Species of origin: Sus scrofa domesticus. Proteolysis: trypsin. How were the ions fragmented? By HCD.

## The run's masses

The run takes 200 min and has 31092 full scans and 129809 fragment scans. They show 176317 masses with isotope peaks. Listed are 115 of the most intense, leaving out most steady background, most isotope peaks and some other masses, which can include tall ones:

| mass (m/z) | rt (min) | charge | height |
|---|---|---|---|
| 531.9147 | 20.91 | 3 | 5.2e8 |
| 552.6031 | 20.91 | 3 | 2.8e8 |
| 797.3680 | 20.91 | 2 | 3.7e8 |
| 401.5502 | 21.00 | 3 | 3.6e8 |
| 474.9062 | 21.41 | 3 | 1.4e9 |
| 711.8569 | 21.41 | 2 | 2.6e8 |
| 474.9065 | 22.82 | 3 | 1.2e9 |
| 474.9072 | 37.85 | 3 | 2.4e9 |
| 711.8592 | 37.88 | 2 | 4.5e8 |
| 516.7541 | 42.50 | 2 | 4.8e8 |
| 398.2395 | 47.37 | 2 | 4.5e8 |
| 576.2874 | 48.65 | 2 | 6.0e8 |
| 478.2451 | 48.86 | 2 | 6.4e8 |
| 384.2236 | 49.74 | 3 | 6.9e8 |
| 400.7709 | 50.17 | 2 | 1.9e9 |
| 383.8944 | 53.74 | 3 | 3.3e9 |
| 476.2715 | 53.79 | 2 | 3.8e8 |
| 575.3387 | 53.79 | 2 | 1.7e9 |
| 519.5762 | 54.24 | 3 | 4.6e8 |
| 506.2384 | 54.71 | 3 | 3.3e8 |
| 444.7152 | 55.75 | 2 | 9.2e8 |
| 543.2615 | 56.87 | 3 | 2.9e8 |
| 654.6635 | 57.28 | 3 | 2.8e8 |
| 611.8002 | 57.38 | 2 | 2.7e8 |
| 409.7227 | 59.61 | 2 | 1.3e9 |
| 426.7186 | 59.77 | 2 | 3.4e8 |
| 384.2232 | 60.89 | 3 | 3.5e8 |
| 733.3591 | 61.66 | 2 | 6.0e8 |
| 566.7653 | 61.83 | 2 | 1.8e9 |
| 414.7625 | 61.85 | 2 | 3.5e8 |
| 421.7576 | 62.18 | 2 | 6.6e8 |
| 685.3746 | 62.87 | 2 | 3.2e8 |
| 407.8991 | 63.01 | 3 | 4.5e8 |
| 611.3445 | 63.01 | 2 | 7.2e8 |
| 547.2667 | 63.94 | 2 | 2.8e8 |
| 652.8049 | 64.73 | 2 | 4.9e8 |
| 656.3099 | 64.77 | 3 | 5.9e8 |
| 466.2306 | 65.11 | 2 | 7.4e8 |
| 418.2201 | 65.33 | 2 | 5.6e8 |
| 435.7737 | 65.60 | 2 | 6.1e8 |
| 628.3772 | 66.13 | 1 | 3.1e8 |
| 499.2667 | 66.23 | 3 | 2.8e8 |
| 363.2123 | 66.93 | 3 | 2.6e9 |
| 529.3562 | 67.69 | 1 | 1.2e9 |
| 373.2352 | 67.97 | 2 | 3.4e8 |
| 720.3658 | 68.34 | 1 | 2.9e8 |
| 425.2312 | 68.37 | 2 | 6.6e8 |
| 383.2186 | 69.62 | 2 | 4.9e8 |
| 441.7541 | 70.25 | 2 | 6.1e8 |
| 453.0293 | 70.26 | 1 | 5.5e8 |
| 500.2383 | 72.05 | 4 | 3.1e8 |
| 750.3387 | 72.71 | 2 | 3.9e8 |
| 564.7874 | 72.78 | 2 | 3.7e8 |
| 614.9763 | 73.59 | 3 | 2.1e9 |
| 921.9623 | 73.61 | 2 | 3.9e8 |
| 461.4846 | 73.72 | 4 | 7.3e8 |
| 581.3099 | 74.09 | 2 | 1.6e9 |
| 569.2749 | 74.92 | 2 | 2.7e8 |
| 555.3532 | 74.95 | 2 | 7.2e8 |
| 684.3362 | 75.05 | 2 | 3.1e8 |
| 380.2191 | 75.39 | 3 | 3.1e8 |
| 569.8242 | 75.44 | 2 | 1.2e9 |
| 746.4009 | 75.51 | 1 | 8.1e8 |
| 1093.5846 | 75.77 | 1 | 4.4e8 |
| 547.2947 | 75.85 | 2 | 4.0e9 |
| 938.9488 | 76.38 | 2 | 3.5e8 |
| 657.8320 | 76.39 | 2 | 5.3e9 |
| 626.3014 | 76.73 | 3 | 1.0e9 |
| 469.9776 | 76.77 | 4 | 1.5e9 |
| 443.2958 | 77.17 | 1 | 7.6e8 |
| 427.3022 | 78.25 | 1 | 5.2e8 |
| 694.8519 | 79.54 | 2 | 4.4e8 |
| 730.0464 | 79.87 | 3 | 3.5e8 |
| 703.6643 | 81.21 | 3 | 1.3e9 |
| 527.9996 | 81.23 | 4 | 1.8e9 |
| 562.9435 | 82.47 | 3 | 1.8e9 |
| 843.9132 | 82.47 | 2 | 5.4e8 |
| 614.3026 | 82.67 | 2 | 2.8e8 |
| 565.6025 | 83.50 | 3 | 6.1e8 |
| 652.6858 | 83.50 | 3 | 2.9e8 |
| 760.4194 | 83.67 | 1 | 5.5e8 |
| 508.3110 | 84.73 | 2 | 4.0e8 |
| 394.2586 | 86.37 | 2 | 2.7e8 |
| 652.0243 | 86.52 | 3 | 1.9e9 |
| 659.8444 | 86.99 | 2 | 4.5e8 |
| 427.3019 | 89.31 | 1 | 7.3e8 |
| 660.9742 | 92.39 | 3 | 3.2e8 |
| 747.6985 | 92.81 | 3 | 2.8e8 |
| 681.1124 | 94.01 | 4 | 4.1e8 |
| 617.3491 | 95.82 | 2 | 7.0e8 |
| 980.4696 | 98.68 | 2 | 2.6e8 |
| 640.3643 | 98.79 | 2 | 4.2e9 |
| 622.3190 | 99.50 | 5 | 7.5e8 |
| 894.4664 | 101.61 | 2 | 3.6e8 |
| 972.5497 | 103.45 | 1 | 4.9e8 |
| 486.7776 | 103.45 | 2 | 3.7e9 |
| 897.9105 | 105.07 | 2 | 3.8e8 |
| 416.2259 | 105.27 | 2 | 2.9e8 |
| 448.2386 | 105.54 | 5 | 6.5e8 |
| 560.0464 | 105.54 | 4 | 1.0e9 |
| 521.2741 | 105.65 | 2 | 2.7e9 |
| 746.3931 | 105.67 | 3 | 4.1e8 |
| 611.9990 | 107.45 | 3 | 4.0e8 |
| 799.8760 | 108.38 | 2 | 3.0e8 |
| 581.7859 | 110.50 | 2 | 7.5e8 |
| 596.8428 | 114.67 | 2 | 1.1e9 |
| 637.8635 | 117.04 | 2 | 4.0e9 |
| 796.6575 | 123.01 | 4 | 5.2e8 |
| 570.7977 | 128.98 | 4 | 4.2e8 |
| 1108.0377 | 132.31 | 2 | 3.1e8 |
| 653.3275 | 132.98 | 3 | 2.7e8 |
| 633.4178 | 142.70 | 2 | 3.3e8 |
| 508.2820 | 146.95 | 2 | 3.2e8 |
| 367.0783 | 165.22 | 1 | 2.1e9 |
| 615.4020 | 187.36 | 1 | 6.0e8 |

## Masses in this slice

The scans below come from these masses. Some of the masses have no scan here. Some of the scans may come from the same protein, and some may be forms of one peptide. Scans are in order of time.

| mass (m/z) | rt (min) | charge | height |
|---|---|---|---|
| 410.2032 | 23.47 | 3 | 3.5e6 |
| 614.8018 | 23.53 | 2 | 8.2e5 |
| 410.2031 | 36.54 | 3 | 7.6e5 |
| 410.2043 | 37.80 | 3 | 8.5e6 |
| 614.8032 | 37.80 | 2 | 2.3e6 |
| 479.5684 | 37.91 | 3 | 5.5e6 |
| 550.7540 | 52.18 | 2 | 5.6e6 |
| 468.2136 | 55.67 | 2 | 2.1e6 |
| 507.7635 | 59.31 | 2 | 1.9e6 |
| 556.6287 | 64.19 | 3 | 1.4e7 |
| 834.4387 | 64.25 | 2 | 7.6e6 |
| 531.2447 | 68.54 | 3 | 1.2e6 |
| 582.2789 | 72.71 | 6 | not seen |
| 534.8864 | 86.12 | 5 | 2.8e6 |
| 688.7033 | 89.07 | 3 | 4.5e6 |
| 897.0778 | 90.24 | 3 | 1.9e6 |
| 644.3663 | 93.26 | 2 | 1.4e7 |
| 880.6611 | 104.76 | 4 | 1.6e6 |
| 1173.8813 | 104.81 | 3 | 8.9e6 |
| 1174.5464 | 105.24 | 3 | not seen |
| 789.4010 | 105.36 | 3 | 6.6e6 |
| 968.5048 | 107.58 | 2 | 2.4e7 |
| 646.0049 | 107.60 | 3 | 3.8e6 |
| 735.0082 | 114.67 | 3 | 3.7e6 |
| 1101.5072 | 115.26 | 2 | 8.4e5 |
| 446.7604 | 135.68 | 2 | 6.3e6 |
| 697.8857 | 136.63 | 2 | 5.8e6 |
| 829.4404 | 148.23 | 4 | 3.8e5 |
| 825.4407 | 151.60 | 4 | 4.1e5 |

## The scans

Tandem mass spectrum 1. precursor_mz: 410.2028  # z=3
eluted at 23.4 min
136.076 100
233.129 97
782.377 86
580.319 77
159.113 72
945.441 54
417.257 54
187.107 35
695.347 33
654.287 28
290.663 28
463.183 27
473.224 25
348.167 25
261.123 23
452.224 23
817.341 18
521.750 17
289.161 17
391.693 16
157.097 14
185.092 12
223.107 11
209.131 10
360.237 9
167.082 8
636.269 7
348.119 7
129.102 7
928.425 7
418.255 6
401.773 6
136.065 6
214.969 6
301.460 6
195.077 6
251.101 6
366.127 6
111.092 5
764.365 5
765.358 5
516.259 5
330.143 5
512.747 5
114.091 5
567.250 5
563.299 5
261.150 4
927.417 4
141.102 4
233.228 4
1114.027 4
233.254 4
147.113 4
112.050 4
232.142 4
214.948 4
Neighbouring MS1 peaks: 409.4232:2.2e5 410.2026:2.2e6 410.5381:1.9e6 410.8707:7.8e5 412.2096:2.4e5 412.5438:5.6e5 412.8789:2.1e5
Call: VSPYSDYGGRK (99%)
Protein: G-protein coupled receptors family 3 profile domain-containing protein (A0A8D1GKB9)
Labelled peaks:
m/z 147.113: y1
m/z 360.237: y3
m/z 417.257: y4
m/z 209.131: y4^2
m/z 580.319: y5
m/z 290.663: y5^2
m/z 695.347: y6
m/z 782.377: y7
m/z 391.693: y7^2
m/z 945.441: y8
m/z 473.224: y8^2
m/z 521.750: y9^2
m/z 348.167: y9^3
m/z 187.107: b2
m/z 129.102: y1-18
m/z 764.365: y7-18
m/z 765.358: y7-17
m/z 512.747: y9-18^2
m/z 159.113: a2
m/z 157.097: internal-SP-28
m/z 167.082: internal-SP-18
m/z 185.092: internal-SP
m/z 223.107: internal-YS-28
m/z 233.129: internal-PY-28
m/z 251.101: internal-YS
m/z 261.123: internal-PY
m/z 348.119: internal-YSD-18
m/z 366.127: internal-YSD
m/z 463.183: internal-PYSD
m/z 136.076: Y immonium

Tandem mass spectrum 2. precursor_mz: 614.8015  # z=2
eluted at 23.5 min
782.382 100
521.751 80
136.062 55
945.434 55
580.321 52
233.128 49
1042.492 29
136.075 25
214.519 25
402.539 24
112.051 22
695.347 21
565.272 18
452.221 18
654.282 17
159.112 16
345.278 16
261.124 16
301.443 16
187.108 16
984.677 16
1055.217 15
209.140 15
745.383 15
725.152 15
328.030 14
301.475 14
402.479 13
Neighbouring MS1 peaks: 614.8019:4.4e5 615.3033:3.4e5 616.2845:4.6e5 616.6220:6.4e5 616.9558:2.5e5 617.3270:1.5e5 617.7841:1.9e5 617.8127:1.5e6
The same neutral mass as scan 1, at another charge and at about the same time. Recurring here: scan 1's b2, y5, y6, y7, y8 and y9^2.
Call: VSPYSDYGGRK (99%)
Protein: G-protein coupled receptors family 3 profile domain-containing protein (A0A8D1GKB9)
Labelled peaks:
m/z 580.321: y5
m/z 695.347: y6
m/z 782.382: y7
m/z 945.434: y8
m/z 1042.492: y9
m/z 521.751: y9^2
m/z 565.272: y10^2
m/z 187.108: b2
m/z 159.112: a2
m/z 233.128: internal-PY-28
m/z 261.124: internal-PY
m/z 136.075: Y immonium

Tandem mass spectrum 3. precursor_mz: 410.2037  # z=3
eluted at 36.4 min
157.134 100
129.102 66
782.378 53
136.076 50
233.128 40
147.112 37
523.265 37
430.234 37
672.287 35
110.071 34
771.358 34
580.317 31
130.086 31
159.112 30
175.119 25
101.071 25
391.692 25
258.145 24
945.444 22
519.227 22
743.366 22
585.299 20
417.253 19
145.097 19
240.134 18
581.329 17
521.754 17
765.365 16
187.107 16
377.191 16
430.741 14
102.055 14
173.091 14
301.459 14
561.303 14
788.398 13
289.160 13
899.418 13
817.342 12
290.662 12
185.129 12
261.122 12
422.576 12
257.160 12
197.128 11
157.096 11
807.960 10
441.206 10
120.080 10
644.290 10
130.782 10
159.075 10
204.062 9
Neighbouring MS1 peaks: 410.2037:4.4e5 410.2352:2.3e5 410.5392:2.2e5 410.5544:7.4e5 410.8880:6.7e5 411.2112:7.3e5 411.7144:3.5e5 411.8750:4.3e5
The same neutral mass as scan 2, in a different charge state, but 13 min later. The peaks in common include scan 2's b2, y5, y7, y8 and y9^2.
Call: VSPYSDYGGRK (99%)
Protein: G-protein coupled receptors family 3 profile domain-containing protein (A0A8D1GKB9)
Labelled peaks:
m/z 147.112: y1
m/z 417.253: y4
m/z 580.317: y5
m/z 290.662: y5^2
m/z 782.378: y7
m/z 391.692: y7^2
m/z 945.444: y8
m/z 521.754: y9^2
m/z 187.107: b2
m/z 129.102: y1-18
m/z 130.086: y1-17
m/z 159.112: a2
m/z 136.076: Y immonium

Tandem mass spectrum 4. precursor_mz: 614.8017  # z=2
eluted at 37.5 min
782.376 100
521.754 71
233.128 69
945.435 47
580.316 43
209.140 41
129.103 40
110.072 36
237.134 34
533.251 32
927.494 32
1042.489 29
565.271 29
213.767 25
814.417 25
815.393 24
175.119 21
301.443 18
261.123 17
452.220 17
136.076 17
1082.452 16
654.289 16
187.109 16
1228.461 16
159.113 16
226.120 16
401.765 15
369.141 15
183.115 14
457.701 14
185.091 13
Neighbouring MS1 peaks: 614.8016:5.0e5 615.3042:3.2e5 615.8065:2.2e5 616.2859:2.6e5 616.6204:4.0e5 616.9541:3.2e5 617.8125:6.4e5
The same precursor as scan 2, but 14 min later. Shared peaks include that scan's b2, y5, y7, y8, y9, y9^2 and y10^2.
Call: VSPYSDYGGRK (99%)
Protein: G-protein coupled receptors family 3 profile domain-containing protein (A0A8D1GKB9)
Labelled peaks:
m/z 580.316: y5
m/z 782.376: y7
m/z 945.435: y8
m/z 1042.489: y9
m/z 521.754: y9^2
m/z 565.271: y10^2
m/z 187.109: b2
m/z 129.103: y1-18
m/z 159.113: a2
m/z 136.076: Y immonium

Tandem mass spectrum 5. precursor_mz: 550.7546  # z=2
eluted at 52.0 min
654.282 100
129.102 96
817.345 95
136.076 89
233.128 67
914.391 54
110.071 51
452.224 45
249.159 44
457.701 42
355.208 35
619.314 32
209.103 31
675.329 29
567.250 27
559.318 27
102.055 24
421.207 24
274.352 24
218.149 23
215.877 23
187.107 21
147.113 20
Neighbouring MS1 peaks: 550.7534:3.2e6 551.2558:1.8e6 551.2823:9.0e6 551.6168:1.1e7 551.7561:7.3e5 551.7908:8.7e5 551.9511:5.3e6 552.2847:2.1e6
Relative to scan 1, this peptide measures about 128.09 Da lighter. Recurring here: scan 1's b2. Moved by the same mass, divided by the ion's charge: scan 1's y5 to 452.224 (y4 here), y6 to 567.250 (y5 here), y7 to 654.282 (y6 here), y8 to 817.345 (y7 here), y9^2 to 457.701 (y8^2 here).
Call: VSPYSDYGGR (99%)
Protein: G-protein coupled receptors family 3 profile domain-containing protein (A0A8D1GKB9)
Labelled peaks:
m/z 452.224: y4
m/z 567.250: y5
m/z 654.282: y6
m/z 817.345: y7
m/z 914.391: y8
m/z 457.701: y8^2
m/z 187.107: b2
m/z 136.076: Y immonium

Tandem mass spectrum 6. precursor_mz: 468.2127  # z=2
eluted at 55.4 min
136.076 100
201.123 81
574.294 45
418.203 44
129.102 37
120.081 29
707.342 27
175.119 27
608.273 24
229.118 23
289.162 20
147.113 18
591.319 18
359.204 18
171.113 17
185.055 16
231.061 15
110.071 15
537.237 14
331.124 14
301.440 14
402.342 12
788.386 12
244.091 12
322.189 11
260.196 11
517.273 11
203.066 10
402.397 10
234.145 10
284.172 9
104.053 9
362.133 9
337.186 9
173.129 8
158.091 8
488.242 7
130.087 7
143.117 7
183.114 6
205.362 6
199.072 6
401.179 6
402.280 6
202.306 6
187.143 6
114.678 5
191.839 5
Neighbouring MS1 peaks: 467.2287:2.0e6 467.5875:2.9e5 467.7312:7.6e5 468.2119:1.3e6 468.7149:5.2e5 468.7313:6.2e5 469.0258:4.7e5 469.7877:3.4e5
Call: [Gln->pyro-Glu]-QSYGVENR (99%)
Protein: G-protein coupled receptors family 3 profile domain-containing protein (A0A8D1GKB9)
Labelled peaks:
m/z 175.119: y1
m/z 289.162: y2
m/z 418.203: y3
m/z 517.273: y4
m/z 574.294: y5
m/z 199.072: b2
m/z 362.133: b3
m/z 158.091: y1-17
m/z 401.179: y3-17
m/z 136.076: Y immonium

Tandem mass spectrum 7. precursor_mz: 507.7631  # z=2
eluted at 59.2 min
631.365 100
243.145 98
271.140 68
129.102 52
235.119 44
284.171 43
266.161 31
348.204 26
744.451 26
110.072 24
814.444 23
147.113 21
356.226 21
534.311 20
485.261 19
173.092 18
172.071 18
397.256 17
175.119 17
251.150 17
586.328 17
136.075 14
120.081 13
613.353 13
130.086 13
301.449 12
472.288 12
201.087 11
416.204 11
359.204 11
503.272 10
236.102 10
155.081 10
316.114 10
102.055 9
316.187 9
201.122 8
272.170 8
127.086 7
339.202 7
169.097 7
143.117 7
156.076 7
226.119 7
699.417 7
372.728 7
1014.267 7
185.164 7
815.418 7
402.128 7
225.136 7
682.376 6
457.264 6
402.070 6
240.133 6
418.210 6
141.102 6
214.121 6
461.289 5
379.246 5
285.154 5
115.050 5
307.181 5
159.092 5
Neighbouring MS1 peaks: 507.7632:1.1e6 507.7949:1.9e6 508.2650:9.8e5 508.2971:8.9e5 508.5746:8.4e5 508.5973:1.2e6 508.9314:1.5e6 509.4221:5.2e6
Call: AEDLNISPR (90%)
Protein: 2-aminoethanethiol dioxygenase (ADO, A0A4X1TUH7)
Labelled peaks:
m/z 175.119: y1
m/z 272.170: y2
m/z 359.204: y3
m/z 472.288: y4
m/z 586.328: y5
m/z 699.417: y6
m/z 814.444: y7
m/z 201.087: b2
m/z 316.114: b3
m/z 285.154: y5-17^2
m/z 173.092: a2
m/z 102.055: E immonium

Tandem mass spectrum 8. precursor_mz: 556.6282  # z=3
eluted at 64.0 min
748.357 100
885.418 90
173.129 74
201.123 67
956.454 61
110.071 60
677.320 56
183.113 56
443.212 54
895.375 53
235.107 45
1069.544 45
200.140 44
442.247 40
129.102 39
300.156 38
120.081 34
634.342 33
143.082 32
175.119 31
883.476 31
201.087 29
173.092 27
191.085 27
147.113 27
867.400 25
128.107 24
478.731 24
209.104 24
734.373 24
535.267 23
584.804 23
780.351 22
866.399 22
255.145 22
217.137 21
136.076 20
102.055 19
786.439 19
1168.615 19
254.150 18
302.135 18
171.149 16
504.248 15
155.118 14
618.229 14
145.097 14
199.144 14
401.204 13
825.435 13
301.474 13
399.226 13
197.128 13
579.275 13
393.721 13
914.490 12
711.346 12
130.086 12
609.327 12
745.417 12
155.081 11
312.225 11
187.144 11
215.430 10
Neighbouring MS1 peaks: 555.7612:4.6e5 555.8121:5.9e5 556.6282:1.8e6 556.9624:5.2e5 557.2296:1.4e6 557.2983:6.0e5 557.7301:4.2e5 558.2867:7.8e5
Call: VTAEVVLAHAGSSSSPR (99%)
Protein: Dolichyl-diphosphooligosaccharide--protein glycosyltransferase subunit 1 (RPN1, Q9GMB0)
Labelled peaks:
m/z 175.119: y1
m/z 677.320: y7
m/z 748.357: y8
m/z 885.418: y9
m/z 443.212: y9^2
m/z 956.454: y10
m/z 478.731: y10^2
m/z 1069.544: y11
m/z 535.267: y11^2
m/z 1168.615: y12
m/z 584.804: y12^2
m/z 634.342: y13^2
m/z 734.373: y15^2
m/z 201.123: b2
m/z 401.204: b4
m/z 255.145: y2-17
m/z 867.400: y9-18
m/z 183.113: b2-18
m/z 254.150: b3-18
m/z 173.129: a2
m/z 145.097: internal-TA-28
m/z 155.081: internal-TA-18
m/z 171.149: internal-VV-28
m/z 173.092: internal-TA
m/z 199.144: internal-VV
m/z 201.087: internal-AE
m/z 209.104: internal-AH
m/z 300.156: internal-AEV
m/z 302.135: internal-TAE
m/z 399.226: internal-AEVV
m/z 102.055: E immonium
m/z 110.071: H immonium

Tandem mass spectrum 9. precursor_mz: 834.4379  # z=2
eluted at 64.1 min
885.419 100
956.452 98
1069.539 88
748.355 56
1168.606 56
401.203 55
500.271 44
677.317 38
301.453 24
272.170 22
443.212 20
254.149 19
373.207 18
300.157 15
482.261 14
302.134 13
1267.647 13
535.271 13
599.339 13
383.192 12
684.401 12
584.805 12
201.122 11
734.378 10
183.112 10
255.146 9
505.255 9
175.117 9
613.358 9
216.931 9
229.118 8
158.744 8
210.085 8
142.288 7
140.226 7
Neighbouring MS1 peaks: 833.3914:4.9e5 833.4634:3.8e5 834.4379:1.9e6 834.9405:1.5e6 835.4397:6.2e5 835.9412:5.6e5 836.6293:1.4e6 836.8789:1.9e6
The same neutral mass as scan 8, at another charge and at about the same time. Shared peaks include scan 8's y9, y9^2, y10, y11, y11^2, y12, y12^2 and y15^2.
Call: VTAEVVLAHAGSSSSPR (99%)
Protein: Dolichyl-diphosphooligosaccharide--protein glycosyltransferase subunit 1 (RPN1, Q9GMB0)
Labelled peaks:
m/z 175.117: y1
m/z 272.170: y2
m/z 677.317: y7
m/z 748.355: y8
m/z 885.419: y9
m/z 443.212: y9^2
m/z 956.452: y10
m/z 1069.539: y11
m/z 535.271: y11^2
m/z 1168.606: y12
m/z 584.805: y12^2
m/z 734.378: y15^2
m/z 201.122: b2
m/z 401.203: b4
m/z 500.271: b5
m/z 599.339: b6
m/z 255.146: y2-17
m/z 183.112: b2-18
m/z 254.149: b3-18
m/z 383.192: b4-18
m/z 482.261: b5-18
m/z 373.207: a4
m/z 229.118: internal-EV
m/z 300.157: internal-AEV
m/z 302.134: internal-TAE

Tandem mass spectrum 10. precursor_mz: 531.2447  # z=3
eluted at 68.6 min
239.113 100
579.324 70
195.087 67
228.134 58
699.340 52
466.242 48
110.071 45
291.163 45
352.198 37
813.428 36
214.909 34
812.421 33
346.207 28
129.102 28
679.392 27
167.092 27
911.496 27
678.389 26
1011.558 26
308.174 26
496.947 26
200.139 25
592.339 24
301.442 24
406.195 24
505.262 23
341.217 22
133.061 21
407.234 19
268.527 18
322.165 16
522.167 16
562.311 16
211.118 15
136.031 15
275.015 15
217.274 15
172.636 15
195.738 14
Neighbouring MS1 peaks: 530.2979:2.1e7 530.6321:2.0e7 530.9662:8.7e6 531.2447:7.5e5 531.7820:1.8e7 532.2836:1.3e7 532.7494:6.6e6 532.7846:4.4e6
Call: unassigned

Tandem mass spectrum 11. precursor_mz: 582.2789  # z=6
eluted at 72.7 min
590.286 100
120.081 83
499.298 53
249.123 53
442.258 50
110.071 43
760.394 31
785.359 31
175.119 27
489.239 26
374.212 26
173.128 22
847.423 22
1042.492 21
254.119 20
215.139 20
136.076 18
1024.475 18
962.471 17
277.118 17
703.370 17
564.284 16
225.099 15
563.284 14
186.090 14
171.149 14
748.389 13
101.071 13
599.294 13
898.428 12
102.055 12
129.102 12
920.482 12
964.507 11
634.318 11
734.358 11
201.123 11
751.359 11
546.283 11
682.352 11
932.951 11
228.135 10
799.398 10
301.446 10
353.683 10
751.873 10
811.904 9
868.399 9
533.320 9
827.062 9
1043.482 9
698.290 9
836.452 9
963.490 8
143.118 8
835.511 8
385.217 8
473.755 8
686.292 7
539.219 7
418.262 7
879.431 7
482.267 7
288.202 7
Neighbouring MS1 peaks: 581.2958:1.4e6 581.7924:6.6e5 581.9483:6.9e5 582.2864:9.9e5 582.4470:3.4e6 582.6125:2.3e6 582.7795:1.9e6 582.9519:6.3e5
Call: FEPGQSHAGVVQYSHNQMQEHVDLRDPNIR (90%)
Protein: Collagen alpha-1(VI) chain (A0A480QX91)
Labelled peaks:
m/z 175.119: y1
m/z 288.202: y2
m/z 499.298: y4
m/z 442.258: y7^2
m/z 682.352: y11^2
m/z 811.904: y13^2
m/z 932.951: y15^2
m/z 751.359: y18^3
m/z 827.062: y20^3
m/z 277.118: b2
m/z 385.217: y3-17
m/z 482.267: y4-17
m/z 249.123: a2
m/z 228.135: internal-AGV
m/z 101.071: Q immonium
m/z 102.055: E immonium
m/z 110.071: H immonium
m/z 120.081: F immonium
m/z 136.076: Y immonium

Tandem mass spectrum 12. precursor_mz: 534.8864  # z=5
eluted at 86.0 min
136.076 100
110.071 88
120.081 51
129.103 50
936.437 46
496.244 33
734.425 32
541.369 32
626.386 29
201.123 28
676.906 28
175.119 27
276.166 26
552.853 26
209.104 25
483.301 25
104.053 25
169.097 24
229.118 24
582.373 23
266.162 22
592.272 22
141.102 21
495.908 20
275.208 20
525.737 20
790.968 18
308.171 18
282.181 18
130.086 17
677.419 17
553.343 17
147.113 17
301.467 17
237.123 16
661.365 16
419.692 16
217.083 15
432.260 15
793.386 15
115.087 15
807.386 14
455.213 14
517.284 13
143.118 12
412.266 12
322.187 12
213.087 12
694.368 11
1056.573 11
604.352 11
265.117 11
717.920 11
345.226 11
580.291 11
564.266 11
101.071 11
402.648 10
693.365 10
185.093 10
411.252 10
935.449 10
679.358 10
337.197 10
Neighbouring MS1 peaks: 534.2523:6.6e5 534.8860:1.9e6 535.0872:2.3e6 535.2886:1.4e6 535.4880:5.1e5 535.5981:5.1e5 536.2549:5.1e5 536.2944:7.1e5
Call: APDELHYTYLDTFGRPVIVAHKK (99%)
Protein: Dolichyl-diphosphooligosaccharide--protein glycosyltransferase subunit 1 (RPN1, Q9GMB0)
Labelled peaks:
m/z 147.113: y1
m/z 275.208: y2
m/z 412.266: y3
m/z 483.301: y4
m/z 582.373: y5
m/z 552.853: y10^2
m/z 626.386: y11^2
m/z 676.906: y12^2
m/z 734.425: y13^2
m/z 790.968: y14^2
m/z 169.097: b2
m/z 129.103: y1-18
m/z 130.086: y1-17
m/z 455.213: b8-18^2
m/z 141.102: a2
m/z 308.171: internal-VAH
m/z 337.197: internal-AHK
m/z 592.272: internal-PDELH
m/z 110.071: H immonium
m/z 120.081: F immonium
m/z 136.076: Y immonium

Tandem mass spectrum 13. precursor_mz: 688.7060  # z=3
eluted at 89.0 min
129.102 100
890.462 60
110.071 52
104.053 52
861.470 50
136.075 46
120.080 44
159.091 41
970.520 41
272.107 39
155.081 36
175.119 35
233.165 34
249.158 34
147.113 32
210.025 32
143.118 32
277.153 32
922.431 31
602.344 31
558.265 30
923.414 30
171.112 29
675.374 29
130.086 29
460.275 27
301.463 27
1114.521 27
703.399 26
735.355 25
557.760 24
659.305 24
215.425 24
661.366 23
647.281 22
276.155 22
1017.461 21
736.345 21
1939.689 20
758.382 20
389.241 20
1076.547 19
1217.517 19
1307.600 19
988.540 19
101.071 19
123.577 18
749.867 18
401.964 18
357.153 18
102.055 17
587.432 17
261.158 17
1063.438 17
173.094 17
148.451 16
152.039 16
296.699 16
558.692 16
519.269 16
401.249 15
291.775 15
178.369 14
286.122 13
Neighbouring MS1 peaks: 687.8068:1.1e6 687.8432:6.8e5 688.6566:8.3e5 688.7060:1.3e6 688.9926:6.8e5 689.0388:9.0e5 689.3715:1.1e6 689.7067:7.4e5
Call: KLLLFSDGNSQGTTAAAIEK (90%)
Protein: Collagen alpha-1(VI) chain (A0A480QX91)
Labelled peaks:
m/z 147.113: y1
m/z 276.155: y2
m/z 389.241: y3
m/z 460.275: y4
m/z 602.344: y6
m/z 703.399: y7
m/z 861.470: y9
m/z 1076.547: y11
m/z 988.540: b9
m/z 129.102: y1-18
m/z 130.086: y1-17
m/z 970.520: b9-18
m/z 758.382: b15-18^2
m/z 101.071: Q immonium
m/z 102.055: E immonium
m/z 120.080: F immonium

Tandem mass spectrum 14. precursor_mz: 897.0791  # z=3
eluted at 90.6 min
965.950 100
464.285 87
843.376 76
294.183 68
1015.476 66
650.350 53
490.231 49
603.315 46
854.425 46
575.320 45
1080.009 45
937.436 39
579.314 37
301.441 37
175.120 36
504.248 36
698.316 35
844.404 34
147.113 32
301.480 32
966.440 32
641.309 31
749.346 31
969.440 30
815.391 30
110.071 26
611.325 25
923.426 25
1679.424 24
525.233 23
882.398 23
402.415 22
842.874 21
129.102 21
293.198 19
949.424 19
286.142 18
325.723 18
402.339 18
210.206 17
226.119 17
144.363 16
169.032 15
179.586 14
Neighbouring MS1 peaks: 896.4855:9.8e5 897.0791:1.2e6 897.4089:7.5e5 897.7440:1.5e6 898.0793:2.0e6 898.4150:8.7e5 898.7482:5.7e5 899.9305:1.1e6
Call: ELRGEEEPPQAGPAEEDGGEAFAFR selected as M+1 (90%)
Protein: Bifunctional arginine demethylase and lysyl-hydroxylase JMJD6 (A0A8D1AC99)
Labelled peaks:
m/z 175.120: y1
m/z 611.325: y5
m/z 854.425: y8
m/z 969.440: y9
m/z 698.316: y13^2
m/z 923.426: y18^2
m/z 843.376: b7
m/z 815.391: a7

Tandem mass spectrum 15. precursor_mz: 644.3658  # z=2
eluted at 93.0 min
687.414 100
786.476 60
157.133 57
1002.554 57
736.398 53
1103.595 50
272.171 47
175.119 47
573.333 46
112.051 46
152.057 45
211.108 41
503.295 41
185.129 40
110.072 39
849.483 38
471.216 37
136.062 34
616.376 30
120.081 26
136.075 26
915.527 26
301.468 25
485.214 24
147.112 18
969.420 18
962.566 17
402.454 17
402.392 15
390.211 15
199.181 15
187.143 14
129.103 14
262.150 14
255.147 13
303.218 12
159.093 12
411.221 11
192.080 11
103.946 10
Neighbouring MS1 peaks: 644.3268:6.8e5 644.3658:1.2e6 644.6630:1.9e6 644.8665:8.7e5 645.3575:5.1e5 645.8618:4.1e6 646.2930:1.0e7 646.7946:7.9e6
Call: ALTSEVALLQSR (99%)
Protein: Dolichyl-diphosphooligosaccharide--protein glycosyltransferase subunit 1 (RPN1, Q9GMB0)
Labelled peaks:
m/z 175.119: y1
m/z 262.150: y2
m/z 390.211: y3
m/z 503.295: y4
m/z 616.376: y5
m/z 687.414: y6
m/z 786.476: y7
m/z 915.527: y8
m/z 1002.554: y9
m/z 1103.595: y10
m/z 185.129: b2
m/z 157.133: a2

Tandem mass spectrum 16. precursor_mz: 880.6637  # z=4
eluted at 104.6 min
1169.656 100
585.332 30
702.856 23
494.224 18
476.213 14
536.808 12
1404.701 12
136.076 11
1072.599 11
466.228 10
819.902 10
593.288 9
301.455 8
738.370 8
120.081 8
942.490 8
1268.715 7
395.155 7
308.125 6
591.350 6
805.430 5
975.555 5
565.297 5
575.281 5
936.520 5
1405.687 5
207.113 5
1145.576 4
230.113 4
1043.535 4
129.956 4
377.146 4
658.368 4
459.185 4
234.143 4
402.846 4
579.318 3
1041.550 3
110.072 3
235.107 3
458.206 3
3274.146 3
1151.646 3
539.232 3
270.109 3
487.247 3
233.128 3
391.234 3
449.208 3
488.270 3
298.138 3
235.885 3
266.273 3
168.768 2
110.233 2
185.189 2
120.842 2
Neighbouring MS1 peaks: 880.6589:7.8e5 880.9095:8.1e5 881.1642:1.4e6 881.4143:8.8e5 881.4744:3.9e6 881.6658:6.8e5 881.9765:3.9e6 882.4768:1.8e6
Call: AYTQEGITQGTEETGDTVYAPYTTHFQLQNR (90%)
Protein: G-protein coupled receptors family 3 profile domain-containing protein (A0A8D1GKB9)
Labelled peaks:
m/z 658.368: y5
m/z 805.430: y6
m/z 942.490: y7
m/z 1043.535: y8
m/z 1404.701: y11
m/z 702.856: y11^2
m/z 738.370: y12^2
m/z 819.902: y13^2
m/z 235.107: b2
m/z 207.113: a2
m/z 110.072: H immonium
m/z 120.081: F immonium
m/z 136.076: Y immonium
Another precursor seems to contribute: VSSGYVPPPVSTPFISK, 2+, precursor 881.48. Ions: y2 234.143, b5 494.224, y5 591.350, b6 593.288, y9 975.555, y10 1072.599, y11 1169.656, y12 1268.715

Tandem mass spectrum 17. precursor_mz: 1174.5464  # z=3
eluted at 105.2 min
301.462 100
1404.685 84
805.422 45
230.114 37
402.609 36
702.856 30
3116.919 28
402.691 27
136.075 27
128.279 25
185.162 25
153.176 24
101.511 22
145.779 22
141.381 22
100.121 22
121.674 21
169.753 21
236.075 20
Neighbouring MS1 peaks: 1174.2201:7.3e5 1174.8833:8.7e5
Call: AYTQEGITQGTEETGDTVYAPYTTHFQLQNR selected as M+2 (55%)
Protein: G-protein coupled receptors family 3 profile domain-containing protein (A0A8D1GKB9), if the peptide is right
Labelled peaks:
m/z 805.422: y6
m/z 1404.685: y11
m/z 702.856: y11^2
m/z 136.075: Y immonium

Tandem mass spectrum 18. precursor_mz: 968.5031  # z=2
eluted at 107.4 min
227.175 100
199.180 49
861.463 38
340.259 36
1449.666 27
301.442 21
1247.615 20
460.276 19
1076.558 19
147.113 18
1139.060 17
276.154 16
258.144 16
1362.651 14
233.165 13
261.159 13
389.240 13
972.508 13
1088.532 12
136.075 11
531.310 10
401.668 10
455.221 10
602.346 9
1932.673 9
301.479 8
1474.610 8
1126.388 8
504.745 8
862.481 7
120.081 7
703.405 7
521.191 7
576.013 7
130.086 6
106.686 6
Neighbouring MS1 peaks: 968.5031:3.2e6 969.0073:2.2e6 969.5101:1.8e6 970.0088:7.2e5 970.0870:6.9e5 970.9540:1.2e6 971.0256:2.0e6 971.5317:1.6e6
Compared with scan 13, the neutral mass is about 128.10 Da lighter. The peaks in common include that scan's y1, y2, y3, y4, y6, y7, y9 and y11.
Call: LLLFSDGNSQGTTAAAIEK (99%)
Protein: Collagen alpha-1(VI) chain (A0A480QX91)
Labelled peaks:
m/z 147.113: y1
m/z 276.154: y2
m/z 389.240: y3
m/z 460.276: y4
m/z 531.310: y5
m/z 602.346: y6
m/z 703.405: y7
m/z 861.463: y9
m/z 1076.558: y11
m/z 1247.615: y13
m/z 1362.651: y14
m/z 1449.666: y15
m/z 227.175: b2
m/z 340.259: b3
m/z 130.086: y1-17
m/z 258.144: y2-18
m/z 972.508: y10-17
m/z 199.180: a2
m/z 233.165: internal-LF-28
m/z 261.159: internal-LF
m/z 120.081: F immonium

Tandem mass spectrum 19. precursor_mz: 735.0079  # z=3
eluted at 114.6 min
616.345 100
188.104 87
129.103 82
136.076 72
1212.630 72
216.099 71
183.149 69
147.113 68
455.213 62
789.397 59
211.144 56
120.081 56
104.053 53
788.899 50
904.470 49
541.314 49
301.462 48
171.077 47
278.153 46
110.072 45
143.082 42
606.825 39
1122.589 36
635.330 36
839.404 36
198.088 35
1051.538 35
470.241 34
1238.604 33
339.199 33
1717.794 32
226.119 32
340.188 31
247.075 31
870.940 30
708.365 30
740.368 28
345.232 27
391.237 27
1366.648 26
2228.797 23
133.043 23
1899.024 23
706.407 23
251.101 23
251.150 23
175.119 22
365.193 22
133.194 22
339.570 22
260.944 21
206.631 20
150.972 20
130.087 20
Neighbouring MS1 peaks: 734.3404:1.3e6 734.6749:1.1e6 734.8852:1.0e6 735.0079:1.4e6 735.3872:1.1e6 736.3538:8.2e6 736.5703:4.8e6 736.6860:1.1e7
Call: NTMDYPLEDAFC[Carbamidomethyl]KPQLMK selected as M+2 (99%)
Protein: G-protein coupled receptors family 3 profile domain-containing protein (A0A8D1GKB9)
Labelled peaks:
m/z 147.113: y1
m/z 278.153: y2
m/z 391.237: y3
m/z 616.345: y5
m/z 904.470: y7
m/z 1051.538: y8
m/z 1122.589: y9
m/z 1366.648: y11
m/z 740.368: y12^2
m/z 788.899: y13^2
m/z 216.099: b2
m/z 129.103: y1-18
m/z 130.087: y1-17
m/z 198.088: b2-18
m/z 188.104: a2
m/z 340.188: internal-PLE
m/z 455.213: internal-PLED
m/z 470.241: internal-PQLM
m/z 104.053: M immonium
m/z 120.081: F immonium
m/z 133.043: C(cam) immonium
m/z 136.076: Y immonium
m/z 789.397: y13^2 13C

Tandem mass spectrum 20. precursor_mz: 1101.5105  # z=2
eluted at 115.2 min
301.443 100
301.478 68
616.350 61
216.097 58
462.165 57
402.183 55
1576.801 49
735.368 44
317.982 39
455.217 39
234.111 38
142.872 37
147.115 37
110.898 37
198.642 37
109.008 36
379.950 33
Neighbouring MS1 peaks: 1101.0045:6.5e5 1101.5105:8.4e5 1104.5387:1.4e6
Call: NTMDYPLEDAFC[Carbamidomethyl]KPQLMK selected as M+1 (90%)
Protein: G-protein coupled receptors family 3 profile domain-containing protein (A0A8D1GKB9)
Labelled peaks:
m/z 147.115: y1
m/z 616.350: y5
m/z 1576.801: y13
m/z 216.097: b2
m/z 462.165: b4
m/z 455.217: internal-PLED

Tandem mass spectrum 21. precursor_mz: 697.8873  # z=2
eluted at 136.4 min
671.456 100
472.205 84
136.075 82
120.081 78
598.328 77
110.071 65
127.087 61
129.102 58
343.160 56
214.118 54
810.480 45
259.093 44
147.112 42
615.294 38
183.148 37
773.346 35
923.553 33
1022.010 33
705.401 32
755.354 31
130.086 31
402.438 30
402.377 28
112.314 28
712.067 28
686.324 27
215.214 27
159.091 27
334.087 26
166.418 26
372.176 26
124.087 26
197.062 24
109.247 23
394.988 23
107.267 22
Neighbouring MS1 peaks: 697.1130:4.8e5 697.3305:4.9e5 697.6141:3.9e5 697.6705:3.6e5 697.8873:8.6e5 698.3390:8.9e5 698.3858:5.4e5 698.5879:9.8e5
Call: [Carbamyl]-GLEELLVGGSHLK (80%)
Protein: Collagen alpha-1(VI) chain (A0A480QX91), if the peptide is right
Labelled peaks:
m/z 147.112: y1
m/z 598.328: y6
m/z 810.480: y8
m/z 214.118: b2
m/z 343.160: b3
m/z 472.205: b4
m/z 129.102: y1-18
m/z 130.086: y1-17
m/z 372.176: internal-LEE
m/z 110.071: H immonium

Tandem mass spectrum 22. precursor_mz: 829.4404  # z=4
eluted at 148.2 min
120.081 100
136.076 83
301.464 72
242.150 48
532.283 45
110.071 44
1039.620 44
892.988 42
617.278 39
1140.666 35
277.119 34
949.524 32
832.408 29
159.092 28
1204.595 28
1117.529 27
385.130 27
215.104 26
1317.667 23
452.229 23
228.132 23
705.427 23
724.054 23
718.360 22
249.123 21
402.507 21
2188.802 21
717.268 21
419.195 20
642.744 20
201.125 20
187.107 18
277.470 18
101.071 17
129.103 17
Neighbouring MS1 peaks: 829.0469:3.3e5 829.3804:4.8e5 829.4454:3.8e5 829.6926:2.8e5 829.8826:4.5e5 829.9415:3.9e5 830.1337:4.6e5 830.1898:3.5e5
Call: DVFGLAASSDQLNVISC[Carbamidomethyl]QGLVTP[Oxidation]GRPGISLVK (20%) / DVFGLAASSDQLNVISC[Carbamidomethyl]QGLVTPGRP[Oxidation]GISLVK (20%)
Positional isomers that this scan does not fully resolve.
Protein: Collagen alpha-1(VI) chain (A0A480QX91), if the peptide is right
Labelled peaks for the first candidate:
m/z 1039.620: y10
m/z 1140.666: y11
m/z 705.427: y14^2
m/z 892.988: y17^2
m/z 949.524: y18^2
m/z 215.104: b2
m/z 419.195: b4
m/z 532.283: b5
m/z 1204.595: b12
m/z 129.103: y1-18
m/z 187.107: a2
m/z 242.150: internal-GLA
m/z 101.071: Q immonium
m/z 120.081: F immonium

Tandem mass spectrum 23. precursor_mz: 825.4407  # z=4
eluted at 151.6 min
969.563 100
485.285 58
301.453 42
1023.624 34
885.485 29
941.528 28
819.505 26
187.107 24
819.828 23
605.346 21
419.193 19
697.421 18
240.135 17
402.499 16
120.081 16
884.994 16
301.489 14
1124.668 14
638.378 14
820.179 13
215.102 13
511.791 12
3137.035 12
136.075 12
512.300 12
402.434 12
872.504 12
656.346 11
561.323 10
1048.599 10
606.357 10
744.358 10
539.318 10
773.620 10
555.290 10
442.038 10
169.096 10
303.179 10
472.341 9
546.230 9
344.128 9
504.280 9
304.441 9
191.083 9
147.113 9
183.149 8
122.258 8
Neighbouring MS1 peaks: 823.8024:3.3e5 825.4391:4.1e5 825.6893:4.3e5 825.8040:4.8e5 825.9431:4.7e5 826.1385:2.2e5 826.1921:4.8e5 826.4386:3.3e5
Call: DVFGLAASSDQLNVISC[Carbamidomethyl]QGLVTPGRPGISLVK (90%)
Protein: Collagen alpha-1(VI) chain (A0A480QX91)
Labelled peaks:
m/z 147.113: y1
m/z 1023.624: y10
m/z 1124.668: y11
m/z 697.421: y14^2
m/z 561.323: y16^3
m/z 884.994: y17^2
m/z 941.528: y18^2
m/z 215.102: b2
m/z 419.193: b4
m/z 656.346: b7-18
m/z 187.107: a2
m/z 120.081: F immonium

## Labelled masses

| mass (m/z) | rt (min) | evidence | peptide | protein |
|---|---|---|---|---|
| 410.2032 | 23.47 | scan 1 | VSPYSDYGGRK | G-protein coupled receptors family 3 profile domain-containing protein (A0A8D1GKB9) |
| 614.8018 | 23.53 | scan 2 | VSPYSDYGGRK | G-protein coupled receptors family 3 profile domain-containing protein (A0A8D1GKB9) |
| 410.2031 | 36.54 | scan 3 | VSPYSDYGGRK | G-protein coupled receptors family 3 profile domain-containing protein (A0A8D1GKB9) |
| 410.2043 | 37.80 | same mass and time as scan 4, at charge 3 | VSPYSDYGGRK | G-protein coupled receptors family 3 profile domain-containing protein (A0A8D1GKB9) |
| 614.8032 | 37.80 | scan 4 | VSPYSDYGGRK | G-protein coupled receptors family 3 profile domain-containing protein (A0A8D1GKB9) |
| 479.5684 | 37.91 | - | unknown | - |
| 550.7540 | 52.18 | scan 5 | VSPYSDYGGR | G-protein coupled receptors family 3 profile domain-containing protein (A0A8D1GKB9) |
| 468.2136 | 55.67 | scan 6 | [Gln->pyro-Glu]-QSYGVENR | G-protein coupled receptors family 3 profile domain-containing protein (A0A8D1GKB9) |
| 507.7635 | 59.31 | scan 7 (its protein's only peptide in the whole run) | AEDLNISPR | ADO (rests on one peptide) |
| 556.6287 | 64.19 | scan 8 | VTAEVVLAHAGSSSSPR | RPN1 |
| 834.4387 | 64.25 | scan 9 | VTAEVVLAHAGSSSSPR | RPN1 |
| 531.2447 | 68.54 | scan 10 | unknown | - |
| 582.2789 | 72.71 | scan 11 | FEPGQSHAGVVQYSHNQMQEHVDLRDPNIR | Collagen alpha-1(VI) chain (A0A480QX91) |
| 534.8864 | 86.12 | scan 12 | APDELHYTYLDTFGRPVIVAHKK | RPN1 |
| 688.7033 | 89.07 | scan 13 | KLLLFSDGNSQGTTAAAIEK | Collagen alpha-1(VI) chain (A0A480QX91) |
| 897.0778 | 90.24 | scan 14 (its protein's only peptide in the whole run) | ELRGEEEPPQAGPAEEDGGEAFAFR selected as M+1 | Bifunctional arginine demethylase and lysyl-hydroxylase JMJD6 (A0A8D1AC99) (rests on one peptide) |
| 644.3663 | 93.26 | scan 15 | ALTSEVALLQSR | RPN1 |
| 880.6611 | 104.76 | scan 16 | AYTQEGITQGTEETGDTVYAPYTTHFQLQNR | G-protein coupled receptors family 3 profile domain-containing protein (A0A8D1GKB9) |
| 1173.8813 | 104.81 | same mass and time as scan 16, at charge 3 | AYTQEGITQGTEETGDTVYAPYTTHFQLQNR | G-protein coupled receptors family 3 profile domain-containing protein (A0A8D1GKB9) |
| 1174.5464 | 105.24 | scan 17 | AYTQEGITQGTEETGDTVYAPYTTHFQLQNR selected as M+2 (uncertain) | G-protein coupled receptors family 3 profile domain-containing protein (A0A8D1GKB9), if the peptide is right |
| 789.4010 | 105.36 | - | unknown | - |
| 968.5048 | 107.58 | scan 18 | LLLFSDGNSQGTTAAAIEK | Collagen alpha-1(VI) chain (A0A480QX91) |
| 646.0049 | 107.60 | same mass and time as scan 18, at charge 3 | LLLFSDGNSQGTTAAAIEK | Collagen alpha-1(VI) chain (A0A480QX91) |
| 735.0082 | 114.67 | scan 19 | NTMDYPLEDAFC[Carbamidomethyl]KPQLMK selected as M+2 | G-protein coupled receptors family 3 profile domain-containing protein (A0A8D1GKB9) |
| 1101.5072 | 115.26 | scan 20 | NTMDYPLEDAFC[Carbamidomethyl]KPQLMK selected as M+1 | G-protein coupled receptors family 3 profile domain-containing protein (A0A8D1GKB9) |
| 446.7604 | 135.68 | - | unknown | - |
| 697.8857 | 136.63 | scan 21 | [Carbamyl]-GLEELLVGGSHLK (uncertain) | Collagen alpha-1(VI) chain (A0A480QX91), if the peptide is right |
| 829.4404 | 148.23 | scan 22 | DVFGLAASSDQLNVISC[Carbamidomethyl]QGLVTP[Oxidation]GRPGISLVK (only a guess) | Collagen alpha-1(VI) chain (A0A480QX91), if the peptide is right |
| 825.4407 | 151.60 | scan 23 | DVFGLAASSDQLNVISC[Carbamidomethyl]QGLVTPGRPGISLVK | Collagen alpha-1(VI) chain (A0A480QX91) |

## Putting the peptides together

- Scans 1, 2, 3, 4, 5, 6, 16, 19 and 20: 5 peptides of G-protein coupled receptors family 3 profile domain-containing protein (A0A8D1GKB9). These scans cover residues 287-343 and 358-368 of its 371 residues. Scan 17 may belong here too.
- Scans 8, 9, 12 and 15: 3 peptides of Dolichyl-diphosphooligosaccharide--protein glycosyltransferase subunit 1 (RPN1, Q9GMB0). These scans cover residues 50-66, 393-415 and 526-537 of its 608 residues.
- Scans 11, 13, 18 and 23: 4 peptides of Collagen alpha-1(VI) chain (A0A480QX91). These scans cover residues 775-804, 880-911 and 1059-1078 of its 1149 residues. Scans 21 and 22 may belong here too.